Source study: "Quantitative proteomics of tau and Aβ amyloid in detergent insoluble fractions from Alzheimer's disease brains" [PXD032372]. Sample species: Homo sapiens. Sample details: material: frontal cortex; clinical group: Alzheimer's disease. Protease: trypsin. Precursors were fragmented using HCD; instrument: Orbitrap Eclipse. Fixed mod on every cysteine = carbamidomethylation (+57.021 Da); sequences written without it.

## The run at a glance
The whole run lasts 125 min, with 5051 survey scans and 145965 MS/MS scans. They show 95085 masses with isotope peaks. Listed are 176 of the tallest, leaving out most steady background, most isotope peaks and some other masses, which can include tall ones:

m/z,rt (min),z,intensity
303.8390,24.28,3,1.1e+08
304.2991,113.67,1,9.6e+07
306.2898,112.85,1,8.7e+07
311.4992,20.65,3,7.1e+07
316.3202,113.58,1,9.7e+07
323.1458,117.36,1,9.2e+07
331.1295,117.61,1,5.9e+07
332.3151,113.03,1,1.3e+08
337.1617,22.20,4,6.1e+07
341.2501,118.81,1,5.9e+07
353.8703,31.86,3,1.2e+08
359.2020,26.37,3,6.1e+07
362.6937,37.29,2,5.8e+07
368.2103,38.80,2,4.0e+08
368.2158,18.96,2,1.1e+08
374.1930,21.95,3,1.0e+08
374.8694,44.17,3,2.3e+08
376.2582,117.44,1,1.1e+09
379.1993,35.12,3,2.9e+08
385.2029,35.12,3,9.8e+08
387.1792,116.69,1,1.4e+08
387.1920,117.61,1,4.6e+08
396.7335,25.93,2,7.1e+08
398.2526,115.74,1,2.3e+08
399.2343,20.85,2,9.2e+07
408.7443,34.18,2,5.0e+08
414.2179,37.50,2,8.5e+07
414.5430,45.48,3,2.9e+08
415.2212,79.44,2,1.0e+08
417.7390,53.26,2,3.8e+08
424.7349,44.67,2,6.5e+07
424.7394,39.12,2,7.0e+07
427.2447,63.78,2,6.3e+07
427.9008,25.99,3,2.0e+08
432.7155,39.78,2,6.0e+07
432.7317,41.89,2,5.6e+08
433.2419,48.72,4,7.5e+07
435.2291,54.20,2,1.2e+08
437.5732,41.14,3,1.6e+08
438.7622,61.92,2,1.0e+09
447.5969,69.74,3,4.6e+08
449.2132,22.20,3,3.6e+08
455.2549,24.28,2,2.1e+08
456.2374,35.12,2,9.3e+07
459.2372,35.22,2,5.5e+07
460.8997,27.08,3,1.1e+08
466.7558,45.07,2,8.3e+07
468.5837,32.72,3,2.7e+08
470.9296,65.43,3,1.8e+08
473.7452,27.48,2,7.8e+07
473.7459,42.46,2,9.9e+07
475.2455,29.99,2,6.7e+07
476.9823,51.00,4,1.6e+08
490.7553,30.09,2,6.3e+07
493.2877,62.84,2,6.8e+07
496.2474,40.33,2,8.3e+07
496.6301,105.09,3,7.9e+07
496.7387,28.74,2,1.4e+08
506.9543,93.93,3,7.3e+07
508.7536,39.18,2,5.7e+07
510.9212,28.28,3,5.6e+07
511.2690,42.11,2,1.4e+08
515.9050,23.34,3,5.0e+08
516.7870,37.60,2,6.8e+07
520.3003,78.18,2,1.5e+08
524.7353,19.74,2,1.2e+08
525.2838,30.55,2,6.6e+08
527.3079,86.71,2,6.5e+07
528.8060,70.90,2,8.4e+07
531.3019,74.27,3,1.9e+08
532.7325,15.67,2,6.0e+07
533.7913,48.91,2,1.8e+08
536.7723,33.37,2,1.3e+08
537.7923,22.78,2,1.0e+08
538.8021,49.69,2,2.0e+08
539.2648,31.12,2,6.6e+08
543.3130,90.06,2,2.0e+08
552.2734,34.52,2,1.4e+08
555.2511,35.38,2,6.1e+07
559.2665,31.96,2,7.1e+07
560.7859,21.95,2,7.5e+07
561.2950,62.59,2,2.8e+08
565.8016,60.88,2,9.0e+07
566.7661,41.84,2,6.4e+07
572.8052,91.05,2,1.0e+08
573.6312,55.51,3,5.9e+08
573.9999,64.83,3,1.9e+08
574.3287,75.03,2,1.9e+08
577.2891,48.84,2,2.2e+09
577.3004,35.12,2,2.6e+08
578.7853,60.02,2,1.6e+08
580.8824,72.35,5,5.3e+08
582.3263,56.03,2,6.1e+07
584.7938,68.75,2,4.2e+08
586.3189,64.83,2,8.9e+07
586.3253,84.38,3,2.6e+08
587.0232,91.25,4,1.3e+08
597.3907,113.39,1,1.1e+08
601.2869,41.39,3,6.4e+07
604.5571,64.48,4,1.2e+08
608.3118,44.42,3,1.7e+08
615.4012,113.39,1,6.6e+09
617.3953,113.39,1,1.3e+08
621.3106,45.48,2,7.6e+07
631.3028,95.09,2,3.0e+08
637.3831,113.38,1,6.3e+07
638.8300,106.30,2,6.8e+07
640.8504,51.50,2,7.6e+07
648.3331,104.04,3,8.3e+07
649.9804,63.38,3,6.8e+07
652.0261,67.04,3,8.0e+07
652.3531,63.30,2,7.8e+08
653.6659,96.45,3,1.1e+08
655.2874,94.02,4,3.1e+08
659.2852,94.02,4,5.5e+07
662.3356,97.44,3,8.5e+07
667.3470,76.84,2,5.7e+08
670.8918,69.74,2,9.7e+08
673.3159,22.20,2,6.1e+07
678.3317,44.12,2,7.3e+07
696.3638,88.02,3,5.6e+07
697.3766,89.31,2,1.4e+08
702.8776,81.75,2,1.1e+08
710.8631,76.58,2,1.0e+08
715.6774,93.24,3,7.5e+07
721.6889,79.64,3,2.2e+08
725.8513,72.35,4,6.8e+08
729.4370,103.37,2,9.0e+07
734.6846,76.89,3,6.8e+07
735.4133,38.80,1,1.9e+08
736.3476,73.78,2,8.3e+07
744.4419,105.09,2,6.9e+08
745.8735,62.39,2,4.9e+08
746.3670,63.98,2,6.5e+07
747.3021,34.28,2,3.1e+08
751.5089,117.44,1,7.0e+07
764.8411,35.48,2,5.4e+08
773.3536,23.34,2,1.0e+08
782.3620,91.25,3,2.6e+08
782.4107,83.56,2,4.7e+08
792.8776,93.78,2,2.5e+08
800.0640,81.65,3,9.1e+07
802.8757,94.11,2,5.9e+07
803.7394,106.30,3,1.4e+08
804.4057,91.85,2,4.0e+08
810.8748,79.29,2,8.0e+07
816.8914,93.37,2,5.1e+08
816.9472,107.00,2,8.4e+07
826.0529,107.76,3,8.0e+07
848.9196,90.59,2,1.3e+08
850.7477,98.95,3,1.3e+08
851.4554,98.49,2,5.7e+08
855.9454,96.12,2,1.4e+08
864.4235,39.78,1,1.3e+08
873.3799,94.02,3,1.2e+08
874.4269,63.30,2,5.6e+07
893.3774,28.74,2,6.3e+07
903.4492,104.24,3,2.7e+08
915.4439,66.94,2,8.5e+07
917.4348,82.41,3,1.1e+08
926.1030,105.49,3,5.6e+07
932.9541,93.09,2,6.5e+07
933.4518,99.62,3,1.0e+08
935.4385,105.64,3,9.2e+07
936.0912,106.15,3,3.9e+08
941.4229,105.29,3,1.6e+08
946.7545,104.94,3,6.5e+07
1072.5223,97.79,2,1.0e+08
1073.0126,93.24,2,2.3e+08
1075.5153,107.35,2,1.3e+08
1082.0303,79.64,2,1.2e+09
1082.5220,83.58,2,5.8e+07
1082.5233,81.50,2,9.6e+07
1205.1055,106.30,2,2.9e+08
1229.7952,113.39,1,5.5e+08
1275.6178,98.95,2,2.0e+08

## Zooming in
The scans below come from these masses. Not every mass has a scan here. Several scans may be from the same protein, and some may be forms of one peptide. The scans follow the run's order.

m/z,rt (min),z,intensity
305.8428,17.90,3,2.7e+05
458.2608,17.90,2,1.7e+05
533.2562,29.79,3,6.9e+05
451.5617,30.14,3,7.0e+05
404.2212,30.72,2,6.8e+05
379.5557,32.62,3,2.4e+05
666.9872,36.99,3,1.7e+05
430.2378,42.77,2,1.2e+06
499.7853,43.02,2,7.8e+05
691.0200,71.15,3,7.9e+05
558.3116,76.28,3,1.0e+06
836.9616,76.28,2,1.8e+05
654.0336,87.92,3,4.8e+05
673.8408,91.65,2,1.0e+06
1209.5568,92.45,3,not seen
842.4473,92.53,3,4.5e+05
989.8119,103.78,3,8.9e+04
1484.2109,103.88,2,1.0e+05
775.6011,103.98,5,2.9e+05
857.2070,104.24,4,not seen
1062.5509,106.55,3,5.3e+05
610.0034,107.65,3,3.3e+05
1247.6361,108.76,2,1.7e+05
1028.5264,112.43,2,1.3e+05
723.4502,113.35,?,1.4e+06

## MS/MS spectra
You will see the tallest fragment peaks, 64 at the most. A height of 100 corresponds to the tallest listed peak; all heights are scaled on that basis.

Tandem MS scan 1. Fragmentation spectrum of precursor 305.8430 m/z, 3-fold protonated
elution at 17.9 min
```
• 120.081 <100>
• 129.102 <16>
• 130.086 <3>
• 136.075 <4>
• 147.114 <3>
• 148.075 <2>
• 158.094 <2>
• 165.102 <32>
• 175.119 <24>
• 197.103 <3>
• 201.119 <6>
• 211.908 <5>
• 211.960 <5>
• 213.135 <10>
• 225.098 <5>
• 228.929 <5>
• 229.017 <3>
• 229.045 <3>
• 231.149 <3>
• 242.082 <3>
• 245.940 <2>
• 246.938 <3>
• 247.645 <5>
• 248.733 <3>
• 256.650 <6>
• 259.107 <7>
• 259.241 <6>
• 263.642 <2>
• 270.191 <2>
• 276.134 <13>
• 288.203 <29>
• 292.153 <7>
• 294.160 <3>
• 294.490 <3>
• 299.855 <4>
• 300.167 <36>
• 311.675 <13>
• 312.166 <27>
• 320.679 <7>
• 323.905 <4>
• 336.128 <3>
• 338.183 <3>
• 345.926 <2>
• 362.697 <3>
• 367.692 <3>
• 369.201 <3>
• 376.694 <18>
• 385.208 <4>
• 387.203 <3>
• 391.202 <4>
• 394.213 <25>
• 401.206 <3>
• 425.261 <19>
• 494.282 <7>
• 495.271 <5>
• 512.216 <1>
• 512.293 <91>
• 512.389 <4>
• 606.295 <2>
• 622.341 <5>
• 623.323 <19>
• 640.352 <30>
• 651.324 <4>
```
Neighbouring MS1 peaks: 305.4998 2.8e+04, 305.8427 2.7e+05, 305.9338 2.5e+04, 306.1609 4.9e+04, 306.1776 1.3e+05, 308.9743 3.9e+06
Assignments: 175.119: y1 +R | 288.203: y2 +I | 425.261: y3 +H | 213.135: y3^2 | 512.293: y4 +S | 256.650: y4^2 | 640.352: y5 +Q | 320.679: y5^2 | 394.213: y6^2 +F | 158.094: y1-NH3 | 270.191: y2-H2O | 494.282: y4-H2O | 495.271: y4-NH3 | 247.645: y4-H2O^2 | 622.341: y5-H2O | 623.323: y5-NH3 | 311.675: y5-H2O^2 | 312.166: y5-NH3^2 | 385.208: y6-H2O^2 | 387.203: b3-NH3 | 300.167: precursor-NH3^3 | 197.103: int. SH-CO | 225.098: int. SH | 276.134: int. FQ | 338.183: int. SHI | 120.081: imm. F
Ranked matches:
1) KFQSHIR (0.99)

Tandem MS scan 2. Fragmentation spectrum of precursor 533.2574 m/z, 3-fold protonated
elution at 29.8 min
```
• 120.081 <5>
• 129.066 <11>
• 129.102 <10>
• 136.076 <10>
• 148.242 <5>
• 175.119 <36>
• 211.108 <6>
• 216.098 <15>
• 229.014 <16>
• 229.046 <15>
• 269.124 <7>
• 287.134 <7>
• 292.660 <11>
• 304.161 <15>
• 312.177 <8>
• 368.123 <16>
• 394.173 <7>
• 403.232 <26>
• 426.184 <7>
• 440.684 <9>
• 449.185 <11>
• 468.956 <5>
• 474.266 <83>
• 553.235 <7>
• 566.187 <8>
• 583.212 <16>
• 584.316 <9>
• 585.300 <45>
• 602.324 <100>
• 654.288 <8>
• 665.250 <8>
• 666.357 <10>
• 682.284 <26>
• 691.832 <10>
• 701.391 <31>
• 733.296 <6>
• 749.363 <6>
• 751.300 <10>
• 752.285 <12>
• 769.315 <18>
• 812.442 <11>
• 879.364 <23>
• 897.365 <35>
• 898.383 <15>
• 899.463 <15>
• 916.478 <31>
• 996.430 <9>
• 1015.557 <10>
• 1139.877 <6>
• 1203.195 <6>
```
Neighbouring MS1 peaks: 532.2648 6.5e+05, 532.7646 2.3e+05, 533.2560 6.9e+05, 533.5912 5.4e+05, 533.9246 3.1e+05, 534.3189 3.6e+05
Assignments: 175.119: y1 +R | 304.161: y2 +E | 403.232: y3 +V | 474.266: y4 +A | 602.324: y5 +Q | 701.391: y6 +V | 916.478: y8 +SQ | 1015.557: y9 +V | 691.832: y12^2 +DDH | 216.098: b2 +TN | 583.212: b5 +DDH | 682.284: b6 +V | 769.315: b7 +S | 897.365: b8 +Q | 449.185: b8^2 | 996.430: b9 +V | 287.134: y2-NH3 | 584.316: y5-H2O | 585.300: y5-NH3 | 292.660: y5-H2O^2 | 812.442: y7-NH3 | 899.463: y8-NH3 | 566.187: b5-NH3 | 665.250: b6-NH3 | 751.300: b7-H2O | 752.285: b7-NH3 | 879.364: b8-H2O
Ranked matches:
1) TNDDHVSQVQAVER (0.99)

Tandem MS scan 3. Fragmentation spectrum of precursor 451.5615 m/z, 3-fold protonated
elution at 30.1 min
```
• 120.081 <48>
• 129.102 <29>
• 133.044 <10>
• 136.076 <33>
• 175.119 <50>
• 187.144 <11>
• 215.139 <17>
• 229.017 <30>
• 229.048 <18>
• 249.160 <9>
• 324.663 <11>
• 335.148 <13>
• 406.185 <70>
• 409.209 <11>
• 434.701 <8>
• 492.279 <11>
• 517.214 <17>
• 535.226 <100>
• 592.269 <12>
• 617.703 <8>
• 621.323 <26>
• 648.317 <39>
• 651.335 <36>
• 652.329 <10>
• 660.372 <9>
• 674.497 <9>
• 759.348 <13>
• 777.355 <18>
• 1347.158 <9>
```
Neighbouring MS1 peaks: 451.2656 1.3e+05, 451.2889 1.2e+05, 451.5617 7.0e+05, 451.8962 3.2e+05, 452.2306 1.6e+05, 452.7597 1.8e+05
Assignments: 175.119: y1 +R | 335.148: y2 +C | 406.185: y3 +A | 535.226: y4 +E | 648.317: y5 +L | 324.663: y5^2 | 517.214: y4-H2O | 120.081: imm. F | 133.044: imm. C(cam)
Ranked matches:
1) KNVESFLEACR (0.90)

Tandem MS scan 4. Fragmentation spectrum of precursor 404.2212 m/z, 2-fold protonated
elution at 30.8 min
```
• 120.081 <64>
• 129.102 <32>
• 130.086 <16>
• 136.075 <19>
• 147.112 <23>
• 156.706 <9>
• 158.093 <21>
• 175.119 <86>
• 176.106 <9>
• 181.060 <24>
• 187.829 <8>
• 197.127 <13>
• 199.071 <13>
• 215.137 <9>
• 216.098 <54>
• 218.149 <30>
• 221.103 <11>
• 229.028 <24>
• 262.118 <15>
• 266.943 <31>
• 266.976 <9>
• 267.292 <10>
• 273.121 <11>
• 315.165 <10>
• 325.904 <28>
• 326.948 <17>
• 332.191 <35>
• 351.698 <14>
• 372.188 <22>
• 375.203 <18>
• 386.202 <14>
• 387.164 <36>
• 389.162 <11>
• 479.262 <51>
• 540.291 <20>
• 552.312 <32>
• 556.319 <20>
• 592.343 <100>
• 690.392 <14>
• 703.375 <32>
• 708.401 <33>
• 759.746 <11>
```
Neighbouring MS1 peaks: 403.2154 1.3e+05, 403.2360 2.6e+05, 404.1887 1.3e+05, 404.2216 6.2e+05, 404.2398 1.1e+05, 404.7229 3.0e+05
Assignments: 147.112: y1 +K | 218.149: y2 +A | 332.191: y3 +N | 479.262: y4 +F | 592.343: y5 +L | 216.098: b2 +SQ | 129.102: y1-H2O | 130.086: y1-NH3 | 315.165: y3-NH3 | 703.375: y6-NH3 | 199.071: b2-NH3 | 262.118: int. FN | 375.203: int. LFN | 120.081: imm. F
Ranked matches:
1) SQLFNAK (0.99)

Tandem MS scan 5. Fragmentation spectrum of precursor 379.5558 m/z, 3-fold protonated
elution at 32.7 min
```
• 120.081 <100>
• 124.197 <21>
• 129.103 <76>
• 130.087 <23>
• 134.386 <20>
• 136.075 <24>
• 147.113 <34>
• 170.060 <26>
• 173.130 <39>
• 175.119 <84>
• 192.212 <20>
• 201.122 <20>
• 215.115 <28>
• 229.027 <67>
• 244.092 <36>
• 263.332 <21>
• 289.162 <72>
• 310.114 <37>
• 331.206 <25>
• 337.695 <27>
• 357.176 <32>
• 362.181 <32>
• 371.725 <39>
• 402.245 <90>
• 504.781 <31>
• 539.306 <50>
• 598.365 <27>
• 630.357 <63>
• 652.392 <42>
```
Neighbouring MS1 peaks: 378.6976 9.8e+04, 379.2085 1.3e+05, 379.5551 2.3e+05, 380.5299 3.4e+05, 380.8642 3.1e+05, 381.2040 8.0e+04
Assignments: 175.119: y1 +R | 289.162: y3 +GG | 402.245: y4 +L | 539.306: y5 +H | 652.392: y6 +L | 504.781: y9^2 +NEL | 598.365: b5 | 215.115: y2-NH3 | 357.176: int. NEL
Ranked matches:
1) KNELLHLGGR (0.99)

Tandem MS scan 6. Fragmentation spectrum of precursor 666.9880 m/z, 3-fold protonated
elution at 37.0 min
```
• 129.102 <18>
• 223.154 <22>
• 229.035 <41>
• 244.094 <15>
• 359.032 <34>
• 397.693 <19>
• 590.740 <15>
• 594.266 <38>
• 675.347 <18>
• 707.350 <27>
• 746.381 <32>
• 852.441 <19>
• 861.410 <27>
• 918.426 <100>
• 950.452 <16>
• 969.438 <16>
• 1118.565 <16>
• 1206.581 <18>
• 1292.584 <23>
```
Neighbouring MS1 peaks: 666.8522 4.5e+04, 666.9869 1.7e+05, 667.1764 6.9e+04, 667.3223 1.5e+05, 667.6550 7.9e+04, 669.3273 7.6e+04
Assignments: 675.347: y5 | 746.381: y6 +A | 861.410: y7 +D | 918.426: y8 +G | 1118.565: y10 +SL | 594.266: b5 | 707.350: b6 +L | 397.693: b7^2 +S | 223.154: a2 | 244.094: int. QD
Ranked matches:
1) HINNN(deam)LSSSLGDAQDEKR (0.50)
2) HIN(deam)NNLSSSLGDAQDEKR (0.25)
3) HINN(deam)NLSSSLGDAQDEKR (0.15)
Positional isomers that this scan does not fully resolve.

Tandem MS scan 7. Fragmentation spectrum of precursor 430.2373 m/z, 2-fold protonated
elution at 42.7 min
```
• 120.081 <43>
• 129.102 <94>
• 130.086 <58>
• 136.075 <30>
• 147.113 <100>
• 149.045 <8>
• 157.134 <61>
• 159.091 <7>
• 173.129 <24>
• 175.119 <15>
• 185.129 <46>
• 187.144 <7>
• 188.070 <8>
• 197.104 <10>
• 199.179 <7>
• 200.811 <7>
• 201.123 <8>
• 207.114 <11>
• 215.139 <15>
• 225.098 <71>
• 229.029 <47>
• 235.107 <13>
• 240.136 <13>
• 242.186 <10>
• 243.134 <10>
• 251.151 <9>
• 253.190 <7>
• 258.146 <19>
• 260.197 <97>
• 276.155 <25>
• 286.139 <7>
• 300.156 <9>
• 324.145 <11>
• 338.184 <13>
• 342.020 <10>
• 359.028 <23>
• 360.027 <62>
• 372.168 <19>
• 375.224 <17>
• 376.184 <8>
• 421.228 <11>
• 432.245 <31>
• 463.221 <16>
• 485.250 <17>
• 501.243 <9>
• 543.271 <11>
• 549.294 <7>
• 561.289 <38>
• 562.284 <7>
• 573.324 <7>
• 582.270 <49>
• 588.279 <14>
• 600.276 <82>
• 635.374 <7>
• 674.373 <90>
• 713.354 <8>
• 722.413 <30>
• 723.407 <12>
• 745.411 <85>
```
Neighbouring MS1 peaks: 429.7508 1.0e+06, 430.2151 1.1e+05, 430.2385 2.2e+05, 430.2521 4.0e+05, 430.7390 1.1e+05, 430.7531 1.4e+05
Assignments: 147.113: y1 +K | 260.197: y2 +L | 375.224: y3 +D | 635.374: y5 +FI | 722.413: y6 +S | 225.098: b2 +HS | 372.168: b3 +F | 485.250: b4 +I | 243.134: b4^2 | 600.276: b5 +D | 713.354: b6 +L | 129.102: y1-H2O | 130.086: y1-NH3 | 242.186: y2-H2O | 582.270: b5-H2O | 197.104: a2 | 421.228: precursor-H2O^2 | 376.184: int. FID | 463.221: int. SFID | 120.081: imm. F
Ranked matches:
1) HSFIDLK (0.98)
Probable co-eluting peptide: LALEGVEK [z=2] - 185.129: b2 | 276.155: y2 | 432.245: y4 | 561.289: y5 | 674.373: y6 | 745.411: y7

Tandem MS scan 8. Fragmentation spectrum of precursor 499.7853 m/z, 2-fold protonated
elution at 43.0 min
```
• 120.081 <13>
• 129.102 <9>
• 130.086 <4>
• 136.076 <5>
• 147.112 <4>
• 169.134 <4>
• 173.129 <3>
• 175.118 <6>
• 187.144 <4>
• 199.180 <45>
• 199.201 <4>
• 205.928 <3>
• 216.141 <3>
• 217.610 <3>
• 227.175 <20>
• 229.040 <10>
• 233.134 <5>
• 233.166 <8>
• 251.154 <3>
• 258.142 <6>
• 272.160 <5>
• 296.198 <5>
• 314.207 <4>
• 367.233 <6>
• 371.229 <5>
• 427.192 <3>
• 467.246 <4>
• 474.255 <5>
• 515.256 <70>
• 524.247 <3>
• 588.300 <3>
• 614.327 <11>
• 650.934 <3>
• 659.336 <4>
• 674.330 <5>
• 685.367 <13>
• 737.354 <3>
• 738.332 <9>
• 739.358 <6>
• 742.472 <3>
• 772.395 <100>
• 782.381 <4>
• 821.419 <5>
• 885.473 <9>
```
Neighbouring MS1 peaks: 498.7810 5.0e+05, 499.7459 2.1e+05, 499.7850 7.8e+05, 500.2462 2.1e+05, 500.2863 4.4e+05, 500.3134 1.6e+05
Assignments: 175.118: y1 +R | 515.256: y5 | 614.327: y6 +V | 685.367: y7 +A | 772.395: y8 +S | 885.473: y9 +L | 227.175: b2 +LL | 314.207: b3 +S | 296.198: b3-H2O | 367.233: b4-H2O | 199.180: a2 | 272.160: int. LSA | 371.229: int. LSAV
Ranked matches:
1) LLSAVPGGER (0.99)

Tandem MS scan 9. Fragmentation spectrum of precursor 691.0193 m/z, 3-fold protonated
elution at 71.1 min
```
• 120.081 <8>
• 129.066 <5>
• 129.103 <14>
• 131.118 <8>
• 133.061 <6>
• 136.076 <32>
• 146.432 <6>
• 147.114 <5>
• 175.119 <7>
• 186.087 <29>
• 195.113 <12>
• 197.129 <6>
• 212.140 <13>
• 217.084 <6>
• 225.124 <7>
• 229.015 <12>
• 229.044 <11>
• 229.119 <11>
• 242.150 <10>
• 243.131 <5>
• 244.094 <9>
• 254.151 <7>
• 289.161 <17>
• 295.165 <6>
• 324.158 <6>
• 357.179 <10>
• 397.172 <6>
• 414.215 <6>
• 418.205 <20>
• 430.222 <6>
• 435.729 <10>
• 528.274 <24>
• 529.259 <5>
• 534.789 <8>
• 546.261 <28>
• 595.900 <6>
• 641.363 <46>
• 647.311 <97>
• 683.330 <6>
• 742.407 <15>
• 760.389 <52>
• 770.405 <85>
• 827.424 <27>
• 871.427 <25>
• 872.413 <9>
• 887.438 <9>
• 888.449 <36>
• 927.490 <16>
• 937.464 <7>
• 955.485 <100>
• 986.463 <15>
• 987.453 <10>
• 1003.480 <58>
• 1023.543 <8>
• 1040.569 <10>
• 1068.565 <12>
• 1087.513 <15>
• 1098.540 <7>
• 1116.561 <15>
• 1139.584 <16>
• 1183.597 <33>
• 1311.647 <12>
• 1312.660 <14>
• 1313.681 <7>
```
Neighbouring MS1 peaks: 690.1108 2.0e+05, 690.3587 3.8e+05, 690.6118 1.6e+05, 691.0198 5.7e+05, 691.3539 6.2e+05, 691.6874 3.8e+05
Assignments: 175.119: y1 +R | 289.161: y2 +N | 418.205: y3 +E | 546.261: y4 +Q | 647.311: y5 +T | 324.158: y5^2 | 760.389: y6 +L | 888.449: y7 +Q | 1003.480: y8 +D | 1116.561: y9 +L | 528.274: b4 | 641.363: b5 +L | 770.405: b6 +E | 827.424: b7 +G | 414.215: b7^2 | 955.485: b8 +Q | 1068.565: b9 +L | 534.789: b9^2 | 1183.597: b10 +D | 1311.647: b11 +Q | 871.427: y7-NH3 | 435.729: y7-H2O^2 | 986.463: y8-NH3 | 1098.540: y9-H2O | 937.464: b8-H2O | 742.407: a6 | 927.490: a8 | 1040.569: a9 | 186.087: int. GQ | 225.124: int. IE-H2O | 229.119: int. LD | 242.150: int. QL | 243.131: int. IE | 244.094: int. DQ | 357.179: int. QLD | 1312.660: b11 iso1
Ranked matches:
1) RIEELEGQLDQLTQENR (0.99)

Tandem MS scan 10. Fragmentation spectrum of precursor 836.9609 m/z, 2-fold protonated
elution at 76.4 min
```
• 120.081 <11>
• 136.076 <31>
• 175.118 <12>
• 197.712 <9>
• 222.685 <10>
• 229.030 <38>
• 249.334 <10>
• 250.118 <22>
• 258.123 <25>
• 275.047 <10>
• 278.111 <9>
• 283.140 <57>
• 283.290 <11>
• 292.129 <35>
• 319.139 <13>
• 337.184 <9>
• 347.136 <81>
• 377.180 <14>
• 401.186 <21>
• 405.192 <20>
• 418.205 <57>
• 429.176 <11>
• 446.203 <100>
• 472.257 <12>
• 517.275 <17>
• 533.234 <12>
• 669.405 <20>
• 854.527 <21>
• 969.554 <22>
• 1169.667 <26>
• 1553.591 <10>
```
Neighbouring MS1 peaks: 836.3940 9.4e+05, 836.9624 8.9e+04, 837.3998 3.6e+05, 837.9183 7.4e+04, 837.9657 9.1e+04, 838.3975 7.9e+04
Assignments: 175.118: y1 +R | 669.405: y6 | 854.527: y8 +GK | 969.554: y9 +D | 1169.667: y11 +SL | 258.123: b2 +AW | 405.192: b3 +F | 120.081: imm. F
Ranked matches:
1) AWFVSLDGKPVAQVR (0.99)

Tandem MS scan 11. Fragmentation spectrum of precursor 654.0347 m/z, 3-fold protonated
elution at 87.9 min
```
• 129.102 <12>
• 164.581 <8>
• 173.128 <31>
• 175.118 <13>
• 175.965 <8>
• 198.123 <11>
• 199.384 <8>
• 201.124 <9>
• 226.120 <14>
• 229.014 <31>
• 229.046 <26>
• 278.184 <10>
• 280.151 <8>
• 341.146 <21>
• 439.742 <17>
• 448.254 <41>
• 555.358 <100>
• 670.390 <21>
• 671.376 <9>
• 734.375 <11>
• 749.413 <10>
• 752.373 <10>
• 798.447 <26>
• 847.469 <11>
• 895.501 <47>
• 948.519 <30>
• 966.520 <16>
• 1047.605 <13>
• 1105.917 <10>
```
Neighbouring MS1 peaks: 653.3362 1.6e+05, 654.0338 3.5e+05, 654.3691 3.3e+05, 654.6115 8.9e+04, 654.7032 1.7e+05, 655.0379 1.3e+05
Assignments: 175.118: y1 +R | 555.358: y5 | 278.184: y5^2 | 670.390: y6 +D | 798.447: y7 +Q | 895.501: y8 +P | 448.254: y8^2 | 201.124: b2 +SI | 966.520: b9 | 439.742: y8-NH3^2 | 734.375: b7-H2O | 847.469: b8-H2O | 948.519: b9-H2O | 173.128: a2 | 198.123: int. PQ-CO | 226.120: int. PQ | 341.146: int. PQD
Ranked matches:
1) SIVDLHSITVPQDPAVLR (0.90)

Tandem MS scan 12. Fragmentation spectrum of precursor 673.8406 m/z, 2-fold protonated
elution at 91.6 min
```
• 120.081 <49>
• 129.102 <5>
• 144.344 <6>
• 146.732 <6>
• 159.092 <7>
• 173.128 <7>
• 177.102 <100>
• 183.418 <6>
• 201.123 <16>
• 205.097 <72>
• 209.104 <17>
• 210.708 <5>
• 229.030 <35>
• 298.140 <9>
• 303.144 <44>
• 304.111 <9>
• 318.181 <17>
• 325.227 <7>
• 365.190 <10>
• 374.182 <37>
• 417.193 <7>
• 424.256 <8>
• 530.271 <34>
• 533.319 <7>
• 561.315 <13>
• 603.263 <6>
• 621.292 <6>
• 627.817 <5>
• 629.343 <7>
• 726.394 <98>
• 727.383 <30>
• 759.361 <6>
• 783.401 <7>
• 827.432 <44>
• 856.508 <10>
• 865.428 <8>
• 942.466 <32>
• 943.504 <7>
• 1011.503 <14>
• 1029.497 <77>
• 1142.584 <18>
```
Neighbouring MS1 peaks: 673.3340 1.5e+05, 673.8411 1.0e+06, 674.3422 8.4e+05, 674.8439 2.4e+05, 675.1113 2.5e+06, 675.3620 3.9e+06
Assignments: 303.144: y2 +HF | 374.182: y3 +A | 530.271: y5 +GV | 629.343: y6 +V | 726.394: y7 +P | 827.432: y8 +T | 942.466: y9 +D | 1029.497: y10 +S | 1142.584: y11 +L | 205.097: b2 +GF | 318.181: b3 +L | 621.292: b6 +SDT | 177.102: a2 | 173.128: int. LS-CO | 201.123: int. LS | 209.104: int. AH | 304.111: int. SDT | 365.190: int. GVAH | 424.256: int. PVGVA | 561.315: int. PVGVAH | 120.081: imm. F
Ranked matches:
1) GFLSDTPVGVAHF (0.99)

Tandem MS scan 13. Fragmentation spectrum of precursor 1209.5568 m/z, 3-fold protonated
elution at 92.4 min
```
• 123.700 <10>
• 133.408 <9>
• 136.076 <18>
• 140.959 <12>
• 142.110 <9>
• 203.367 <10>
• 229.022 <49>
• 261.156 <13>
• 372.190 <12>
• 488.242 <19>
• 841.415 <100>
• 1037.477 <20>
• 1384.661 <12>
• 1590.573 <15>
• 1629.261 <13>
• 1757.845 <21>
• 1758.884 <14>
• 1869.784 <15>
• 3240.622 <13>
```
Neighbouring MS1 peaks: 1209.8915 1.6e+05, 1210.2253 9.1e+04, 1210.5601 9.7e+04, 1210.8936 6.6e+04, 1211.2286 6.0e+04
Assignments: 488.242: y4 | 841.415: y7 +PQQ | 1384.661: y12 | 1757.845: y15 +PLY | 1869.784: b17 | 136.076: imm. Y
Ranked matches:
1) ESKEQQEDSSATSFSDLPLYLDDTVPQQSPER (0.60)

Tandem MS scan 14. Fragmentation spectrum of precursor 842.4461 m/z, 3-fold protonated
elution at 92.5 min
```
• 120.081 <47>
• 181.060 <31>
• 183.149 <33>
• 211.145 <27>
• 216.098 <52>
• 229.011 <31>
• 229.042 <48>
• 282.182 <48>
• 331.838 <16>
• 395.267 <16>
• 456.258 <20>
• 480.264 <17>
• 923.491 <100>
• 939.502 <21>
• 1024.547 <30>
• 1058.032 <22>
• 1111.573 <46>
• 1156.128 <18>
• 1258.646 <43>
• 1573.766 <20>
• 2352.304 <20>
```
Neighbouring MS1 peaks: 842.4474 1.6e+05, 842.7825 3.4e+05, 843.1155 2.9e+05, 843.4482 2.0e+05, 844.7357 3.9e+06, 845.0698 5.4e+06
Assignments: 456.258: y4 | 923.491: y8 | 1024.547: y9 +T | 1111.573: y10 +S | 1258.646: y11 +F | 216.098: b2 +SQ | 183.149: int. PI-CO | 211.145: int. PI | 282.182: int. PIA | 395.267: int. PIAI | 120.081: imm. F
Ranked matches:
1) SQPIAILQTSDLFSTPEQLHTAK (0.90)

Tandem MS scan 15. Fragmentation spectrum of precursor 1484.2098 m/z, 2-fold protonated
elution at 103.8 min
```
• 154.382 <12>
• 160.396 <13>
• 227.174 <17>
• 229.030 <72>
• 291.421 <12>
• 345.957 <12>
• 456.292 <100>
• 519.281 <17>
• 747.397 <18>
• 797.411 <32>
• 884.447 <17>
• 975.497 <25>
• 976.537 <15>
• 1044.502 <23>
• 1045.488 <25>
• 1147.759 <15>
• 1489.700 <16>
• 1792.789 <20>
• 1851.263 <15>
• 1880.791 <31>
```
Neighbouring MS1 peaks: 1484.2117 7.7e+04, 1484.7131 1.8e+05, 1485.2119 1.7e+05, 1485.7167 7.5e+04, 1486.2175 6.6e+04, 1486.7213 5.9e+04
Assignments: 456.292: y4 | 797.411: y7 +PED | 884.447: y8 +S | 1489.700: y14 | 1792.789: y17 +SSE | 227.174: b2 +IL | 747.397: b6 | 975.497: b8 +LD | 1045.488: y20-H2O^2 | 519.281: int. LYLE
Ranked matches:
1) ILYLEDLDLSSSESGTTVCSPEDPALR (0.90)

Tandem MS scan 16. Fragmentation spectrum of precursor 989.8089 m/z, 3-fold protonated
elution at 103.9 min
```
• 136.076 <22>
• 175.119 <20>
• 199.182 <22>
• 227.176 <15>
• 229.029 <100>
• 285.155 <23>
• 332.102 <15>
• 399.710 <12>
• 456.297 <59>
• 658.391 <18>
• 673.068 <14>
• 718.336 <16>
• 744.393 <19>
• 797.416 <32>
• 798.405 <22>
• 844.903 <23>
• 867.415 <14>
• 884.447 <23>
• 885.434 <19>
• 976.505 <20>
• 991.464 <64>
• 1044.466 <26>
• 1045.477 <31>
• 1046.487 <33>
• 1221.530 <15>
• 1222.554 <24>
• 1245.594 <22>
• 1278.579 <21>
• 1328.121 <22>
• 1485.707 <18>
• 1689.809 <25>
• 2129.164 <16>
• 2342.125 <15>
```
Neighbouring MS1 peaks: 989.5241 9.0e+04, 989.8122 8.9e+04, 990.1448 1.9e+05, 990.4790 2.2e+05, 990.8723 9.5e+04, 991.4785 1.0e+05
The same neutral mass as scan 15, in a different charge state and at about the same time. The peaks in common include scan 15's b2, y4, y7 and y8.
Assignments: 175.119: y1 +R | 456.297: y4 +PAL | 797.416: y7 +PED | 884.447: y8 +S | 227.176: b2 +IL | 867.415: y8-NH3 | 1045.477: y20-H2O^2 | 199.182: a2 | 136.076: imm. Y
Ranked matches:
1) ILYLEDLDLSSSESGTTVCSPEDPALR (0.60)

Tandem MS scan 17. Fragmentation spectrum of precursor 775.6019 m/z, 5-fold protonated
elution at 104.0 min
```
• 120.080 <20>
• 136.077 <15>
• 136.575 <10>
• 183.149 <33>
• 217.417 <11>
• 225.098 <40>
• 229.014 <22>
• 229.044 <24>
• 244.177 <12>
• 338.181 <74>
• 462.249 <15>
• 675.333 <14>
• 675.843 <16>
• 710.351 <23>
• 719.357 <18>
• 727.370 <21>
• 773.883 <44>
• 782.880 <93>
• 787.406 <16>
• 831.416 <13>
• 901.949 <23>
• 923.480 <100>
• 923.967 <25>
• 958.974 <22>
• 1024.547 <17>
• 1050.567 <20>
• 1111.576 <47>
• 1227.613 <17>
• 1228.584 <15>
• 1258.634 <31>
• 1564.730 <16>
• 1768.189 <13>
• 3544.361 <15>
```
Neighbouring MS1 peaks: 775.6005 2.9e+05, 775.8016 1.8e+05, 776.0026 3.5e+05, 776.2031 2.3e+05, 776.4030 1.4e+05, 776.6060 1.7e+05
Compared with scan 14, the neutral mass is about 1348.66 Da heavier. The peaks in common include that scan's y8, y9, y10 and y11. Moved by the same mass: that scan's b2 to 1564.730 (b13 here).
Assignments: 923.480: y8 | 462.249: y8^2 | 1024.547: y9 +T | 1111.576: y10 +S | 1258.634: y11 +F | 787.406: y14^2 +SDL | 901.949: y16^2 +QT | 1050.567: y19^2 +AIL | 225.098: b2 +SH | 338.181: b3 +I | 675.333: b11^2 | 1564.730: b13 +SQ | 782.880: b13^2 | 831.416: b14^2 +P | 710.351: b12-NH3^2 | 773.883: b13-H2O^2 | 120.080: imm. F | 136.077: imm. Y
Ranked matches:
1) SHIPEQLMHIYSQPIAILQTSDLFSTPEQLHTAK (0.90)

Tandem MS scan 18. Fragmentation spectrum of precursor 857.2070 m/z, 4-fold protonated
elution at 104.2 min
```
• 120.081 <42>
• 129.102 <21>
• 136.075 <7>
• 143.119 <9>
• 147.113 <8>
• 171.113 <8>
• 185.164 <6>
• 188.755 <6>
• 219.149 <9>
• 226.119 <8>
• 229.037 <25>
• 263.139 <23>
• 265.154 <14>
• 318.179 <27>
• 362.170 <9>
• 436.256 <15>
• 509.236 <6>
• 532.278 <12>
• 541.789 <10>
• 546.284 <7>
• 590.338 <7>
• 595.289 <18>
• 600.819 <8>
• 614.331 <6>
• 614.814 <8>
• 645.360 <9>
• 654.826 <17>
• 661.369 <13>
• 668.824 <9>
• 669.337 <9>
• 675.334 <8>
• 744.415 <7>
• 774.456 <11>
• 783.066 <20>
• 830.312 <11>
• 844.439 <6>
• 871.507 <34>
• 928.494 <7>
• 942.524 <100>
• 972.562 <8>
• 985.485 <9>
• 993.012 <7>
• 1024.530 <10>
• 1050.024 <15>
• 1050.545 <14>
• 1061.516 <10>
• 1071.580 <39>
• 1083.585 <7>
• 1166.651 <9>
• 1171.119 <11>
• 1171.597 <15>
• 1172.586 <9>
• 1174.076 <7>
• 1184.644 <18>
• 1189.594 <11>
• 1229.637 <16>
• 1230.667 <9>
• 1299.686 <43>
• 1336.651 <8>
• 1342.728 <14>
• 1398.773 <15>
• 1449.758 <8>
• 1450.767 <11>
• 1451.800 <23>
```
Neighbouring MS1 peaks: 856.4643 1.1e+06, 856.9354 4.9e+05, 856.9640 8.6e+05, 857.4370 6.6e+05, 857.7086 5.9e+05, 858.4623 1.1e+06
Assignments: 147.113: y1 +K | 590.338: y5 | 661.369: y6 +A | 774.456: y7 +L | 871.507: y8 +P | 436.256: y8^2 | 972.562: y9 +T | 985.485: b9 | 928.494: b17^2 | 993.012: b18^2 +E | 1050.024: b19^2 +N | 129.102: y1-H2O | 120.081: imm. F
Ranked matches:
1) VDNFLHTTGITLNKPGFENIELTPLAAICVK (0.90)

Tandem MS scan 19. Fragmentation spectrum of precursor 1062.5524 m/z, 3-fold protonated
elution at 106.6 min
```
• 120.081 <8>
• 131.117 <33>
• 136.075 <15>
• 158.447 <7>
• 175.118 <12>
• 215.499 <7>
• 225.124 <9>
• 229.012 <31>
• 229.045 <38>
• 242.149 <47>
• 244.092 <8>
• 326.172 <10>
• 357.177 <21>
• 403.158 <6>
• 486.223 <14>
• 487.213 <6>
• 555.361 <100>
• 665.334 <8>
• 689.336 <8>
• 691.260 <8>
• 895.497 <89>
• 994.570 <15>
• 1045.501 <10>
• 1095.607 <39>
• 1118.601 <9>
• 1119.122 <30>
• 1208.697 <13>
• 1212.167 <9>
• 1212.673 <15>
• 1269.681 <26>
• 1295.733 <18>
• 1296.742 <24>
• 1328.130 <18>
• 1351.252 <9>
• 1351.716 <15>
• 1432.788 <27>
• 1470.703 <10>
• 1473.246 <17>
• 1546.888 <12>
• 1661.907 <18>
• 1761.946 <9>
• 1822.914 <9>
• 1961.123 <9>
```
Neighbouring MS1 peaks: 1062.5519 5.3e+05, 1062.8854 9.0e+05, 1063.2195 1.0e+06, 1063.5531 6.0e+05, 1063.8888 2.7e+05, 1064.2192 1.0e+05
Relative to scan 11, this peptide measures about 1225.55 Da heavier. Recurring here: that scan's y1, y5 and y8.
Assignments: 175.118: y1 +R | 555.361: y5 | 895.497: y8 +PQD | 994.570: y9 +V | 1095.607: y10 +T | 1208.697: y11 +I | 1295.733: y12 +S | 1432.788: y13 +H | 242.149: b2 +LQ | 357.177: b3 +D | 486.223: b4 +E | 225.124: b2-NH3 | 244.092: int. QD | 136.075: imm. Y | 1296.742: y12 iso1
Ranked matches:
1) LQDEYDSVLYSIVDLHSITVPQDPAVLR (0.90)

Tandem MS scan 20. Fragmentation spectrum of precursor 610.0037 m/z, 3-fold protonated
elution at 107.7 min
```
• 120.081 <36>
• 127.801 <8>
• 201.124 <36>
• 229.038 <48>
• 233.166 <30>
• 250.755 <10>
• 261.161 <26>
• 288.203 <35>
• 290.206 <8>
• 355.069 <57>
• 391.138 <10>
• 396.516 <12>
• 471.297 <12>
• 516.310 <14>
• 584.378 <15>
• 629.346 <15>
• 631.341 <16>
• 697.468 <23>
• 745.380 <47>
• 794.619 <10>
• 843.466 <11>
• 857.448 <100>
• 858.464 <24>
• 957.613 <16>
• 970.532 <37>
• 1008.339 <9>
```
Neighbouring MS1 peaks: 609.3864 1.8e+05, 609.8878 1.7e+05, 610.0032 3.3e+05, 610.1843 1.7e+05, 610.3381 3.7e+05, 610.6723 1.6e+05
Assignments: 288.203: y2 +LR | 516.310: y4 +LD | 631.341: y5 +D | 745.380: y6 +N | 858.464: y7 +L | 629.346: b5 | 857.448: b7 +LD | 970.532: b8 +I | 201.124: a2 | 233.166: int. IF-CO | 261.161: int. IF | 120.081: imm. F
Ranked matches:
1) DIFRPLDILNDLDLR (0.99)

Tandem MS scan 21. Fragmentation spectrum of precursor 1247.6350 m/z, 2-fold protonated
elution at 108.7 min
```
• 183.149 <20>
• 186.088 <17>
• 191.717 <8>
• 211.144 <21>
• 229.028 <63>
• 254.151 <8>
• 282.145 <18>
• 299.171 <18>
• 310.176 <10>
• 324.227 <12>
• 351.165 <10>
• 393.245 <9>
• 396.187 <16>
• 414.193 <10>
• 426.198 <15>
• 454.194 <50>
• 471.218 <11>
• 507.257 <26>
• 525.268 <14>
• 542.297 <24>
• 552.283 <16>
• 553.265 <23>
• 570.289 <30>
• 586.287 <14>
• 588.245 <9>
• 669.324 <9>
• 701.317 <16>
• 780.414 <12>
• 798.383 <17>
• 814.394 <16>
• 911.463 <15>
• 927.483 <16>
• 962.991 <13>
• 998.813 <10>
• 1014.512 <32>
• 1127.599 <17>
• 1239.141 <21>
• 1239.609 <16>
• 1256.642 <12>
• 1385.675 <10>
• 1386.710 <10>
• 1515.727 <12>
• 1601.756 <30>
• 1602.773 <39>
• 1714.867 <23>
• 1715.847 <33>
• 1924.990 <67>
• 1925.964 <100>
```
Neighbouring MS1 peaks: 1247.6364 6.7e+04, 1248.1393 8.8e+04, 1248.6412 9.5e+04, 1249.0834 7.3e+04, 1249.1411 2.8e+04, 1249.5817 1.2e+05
Assignments: 310.176: y2 +YK | 586.287: y4 +EF | 701.317: y5 +D | 814.394: y6 +L | 927.483: y7 +L | 1014.512: y8 +S | 1127.599: y9 +L | 1256.642: y10 +E | 1385.675: y11 +E | 1601.756: y13 +SE | 1714.867: y14 +L | 1924.990: y16 +PI | 962.991: y16^2 | 186.088: b2 +QG | 299.171: b3 +L | 414.193: b4 +N(deam) | 471.218: b5 +G | 570.289: b6 +V | 780.414: b8 +PI | 1239.609: y10-NH3 | 282.145: b3-NH3 | 396.187: b4-H2O | 454.194: b5-NH3 | 552.283: b6-H2O | 553.265: b6-NH3 | 542.297: a6 | 1239.141: precursor-NH3^2 | 183.149: int. PI-CO | 211.144: int. PI | 254.151: int. GVP | 324.227: int. PIL
Ranked matches:
1) QGLN(deam)GVPILSEEELSLLDEFYK (0.98)

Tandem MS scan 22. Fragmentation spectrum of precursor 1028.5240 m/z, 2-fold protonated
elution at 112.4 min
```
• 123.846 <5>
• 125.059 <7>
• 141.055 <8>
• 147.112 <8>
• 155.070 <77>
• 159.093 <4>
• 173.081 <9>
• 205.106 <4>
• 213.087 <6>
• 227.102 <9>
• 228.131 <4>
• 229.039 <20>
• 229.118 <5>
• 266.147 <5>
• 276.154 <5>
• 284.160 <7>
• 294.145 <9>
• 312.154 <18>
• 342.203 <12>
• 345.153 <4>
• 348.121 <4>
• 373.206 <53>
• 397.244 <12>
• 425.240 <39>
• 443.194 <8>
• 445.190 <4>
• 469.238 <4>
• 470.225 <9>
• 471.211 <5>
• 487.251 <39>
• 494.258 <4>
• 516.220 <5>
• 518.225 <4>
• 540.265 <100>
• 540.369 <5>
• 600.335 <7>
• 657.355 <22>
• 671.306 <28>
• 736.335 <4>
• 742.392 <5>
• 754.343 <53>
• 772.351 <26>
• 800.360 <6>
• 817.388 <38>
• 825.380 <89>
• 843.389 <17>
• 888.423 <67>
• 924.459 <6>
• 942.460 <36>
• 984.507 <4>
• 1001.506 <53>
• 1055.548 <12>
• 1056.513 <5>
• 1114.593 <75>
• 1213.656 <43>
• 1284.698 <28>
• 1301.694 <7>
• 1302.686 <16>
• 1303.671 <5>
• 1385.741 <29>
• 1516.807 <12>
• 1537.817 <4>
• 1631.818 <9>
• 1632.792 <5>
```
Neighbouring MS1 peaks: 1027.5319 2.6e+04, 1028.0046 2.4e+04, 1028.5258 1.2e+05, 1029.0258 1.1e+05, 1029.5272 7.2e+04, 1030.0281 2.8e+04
Assignments: 147.112: y1 +K | 276.154: y2 +E | 373.206: y3 +P | 487.251: y4 +N | 600.335: y5 +I | 657.355: y6 +G | 817.388: y7 +C | 888.423: y8 +A | 1001.506: y9 +L | 1114.593: y10 +L | 1213.656: y11 +V | 1284.698: y12 +A | 1385.741: y13 +T | 1631.818: y15 +DM | 312.154: b3 +(pyro)-QSI | 425.240: b4 +L | 540.265: b5 +D | 671.306: b6 +M | 772.351: b7 +T | 843.389: b8 +A | 942.460: b9 +V | 1055.548: b10 +L | 469.238: y4-H2O | 470.225: y4-NH3 | 800.360: y7-NH3 | 294.145: b3-H2O | 754.343: b7-H2O | 825.380: b8-H2O | 924.459: b9-H2O | 284.160: a3 | 397.244: a4 | 227.102: int. PE | 229.118: int. LD | 342.203: int. ILD | 348.121: int. DMT
Ranked matches:
1) (pyro)-QSILDMTAVLLACGINPEK (0.99)

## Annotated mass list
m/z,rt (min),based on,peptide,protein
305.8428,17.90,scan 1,KFQSHIR,IQSEC2
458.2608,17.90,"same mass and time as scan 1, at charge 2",KFQSHIR,IQSEC2
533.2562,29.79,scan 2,TNDDHVSQVQAVER,IQSEC2
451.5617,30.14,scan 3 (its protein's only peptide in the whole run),KNVESFLEACR,LRCH4 (rests on one peptide)
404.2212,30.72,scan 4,SQLFNAK,FAM171B
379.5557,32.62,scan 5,KNELLHLGGR,SKIC3
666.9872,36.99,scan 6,HINNN(deam)LSSSLGDAQDEKR (site uncertain),FAM171B
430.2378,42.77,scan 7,HSFIDLK,FAM171B (or a close relative)
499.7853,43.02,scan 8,LLSAVPGGER,IQSEC2
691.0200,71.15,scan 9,RIEELEGQLDQLTQENR,IQSEC2
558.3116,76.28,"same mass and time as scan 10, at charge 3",AWFVSLDGKPVAQVR,FAM171B
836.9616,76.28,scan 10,AWFVSLDGKPVAQVR,FAM171B
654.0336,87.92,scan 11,SIVDLHSITVPQDPAVLR,WARS2
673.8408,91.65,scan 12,GFLSDTPVGVAHF,IQSEC2
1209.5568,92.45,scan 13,ESKEQQEDSSATSFSDLPLYLDDTVPQQSPER (uncertain),"IQSEC2, if the peptide is right"
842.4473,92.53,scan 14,SQPIAILQTSDLFSTPEQLHTAK,FAM171B
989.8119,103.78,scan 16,ILYLEDLDLSSSESGTTVCSPEDPALR (uncertain),"FAM171B, if the peptide is right"
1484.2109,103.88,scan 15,ILYLEDLDLSSSESGTTVCSPEDPALR,FAM171B
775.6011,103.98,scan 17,SHIPEQLMHIYSQPIAILQTSDLFSTPEQLHTAK,FAM171B
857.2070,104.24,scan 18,VDNFLHTTGITLNKPGFENIELTPLAAICVK,FAM171B
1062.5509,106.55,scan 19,LQDEYDSVLYSIVDLHSITVPQDPAVLR,WARS2
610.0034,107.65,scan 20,DIFRPLDILNDLDLR,LGI3
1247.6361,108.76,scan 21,QGLN(deam)GVPILSEEELSLLDEFYK,CAPRIN1
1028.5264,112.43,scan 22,(pyro)-QSILDMTAVLLACGINPEK,WARS2
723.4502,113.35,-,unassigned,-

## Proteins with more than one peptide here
- Scans 1, 2, 8, 9 and 12: 5 peptides of IQ motif and SEC7 domain-containing protein 2 (IQSEC2, Q5JU85). These scans cover residues 43-59, 779-791, 839-845, 943-956 and 1046-1055 of its 1488 residues. Scan 13 may belong here too.
- Scans 4, 6, 7, 10, 14, 15, 17 and 18: 8 peptides of Protein FAM171B (FAM171B, Q6P995). These scans cover residues 227-257, 425-431, 496-513, 525-558, 672-693 and 735-761 of its 826 residues. 1 of the peptides could also come from a close relative. Scan 16 may belong here too.
- Scans 11, 19 and 22: 3 peptides of Tryptophan--tRNA ligase, mitochondrial (WARS2, Q9UGM6). These scans cover residues 62-108 of its 360 residues.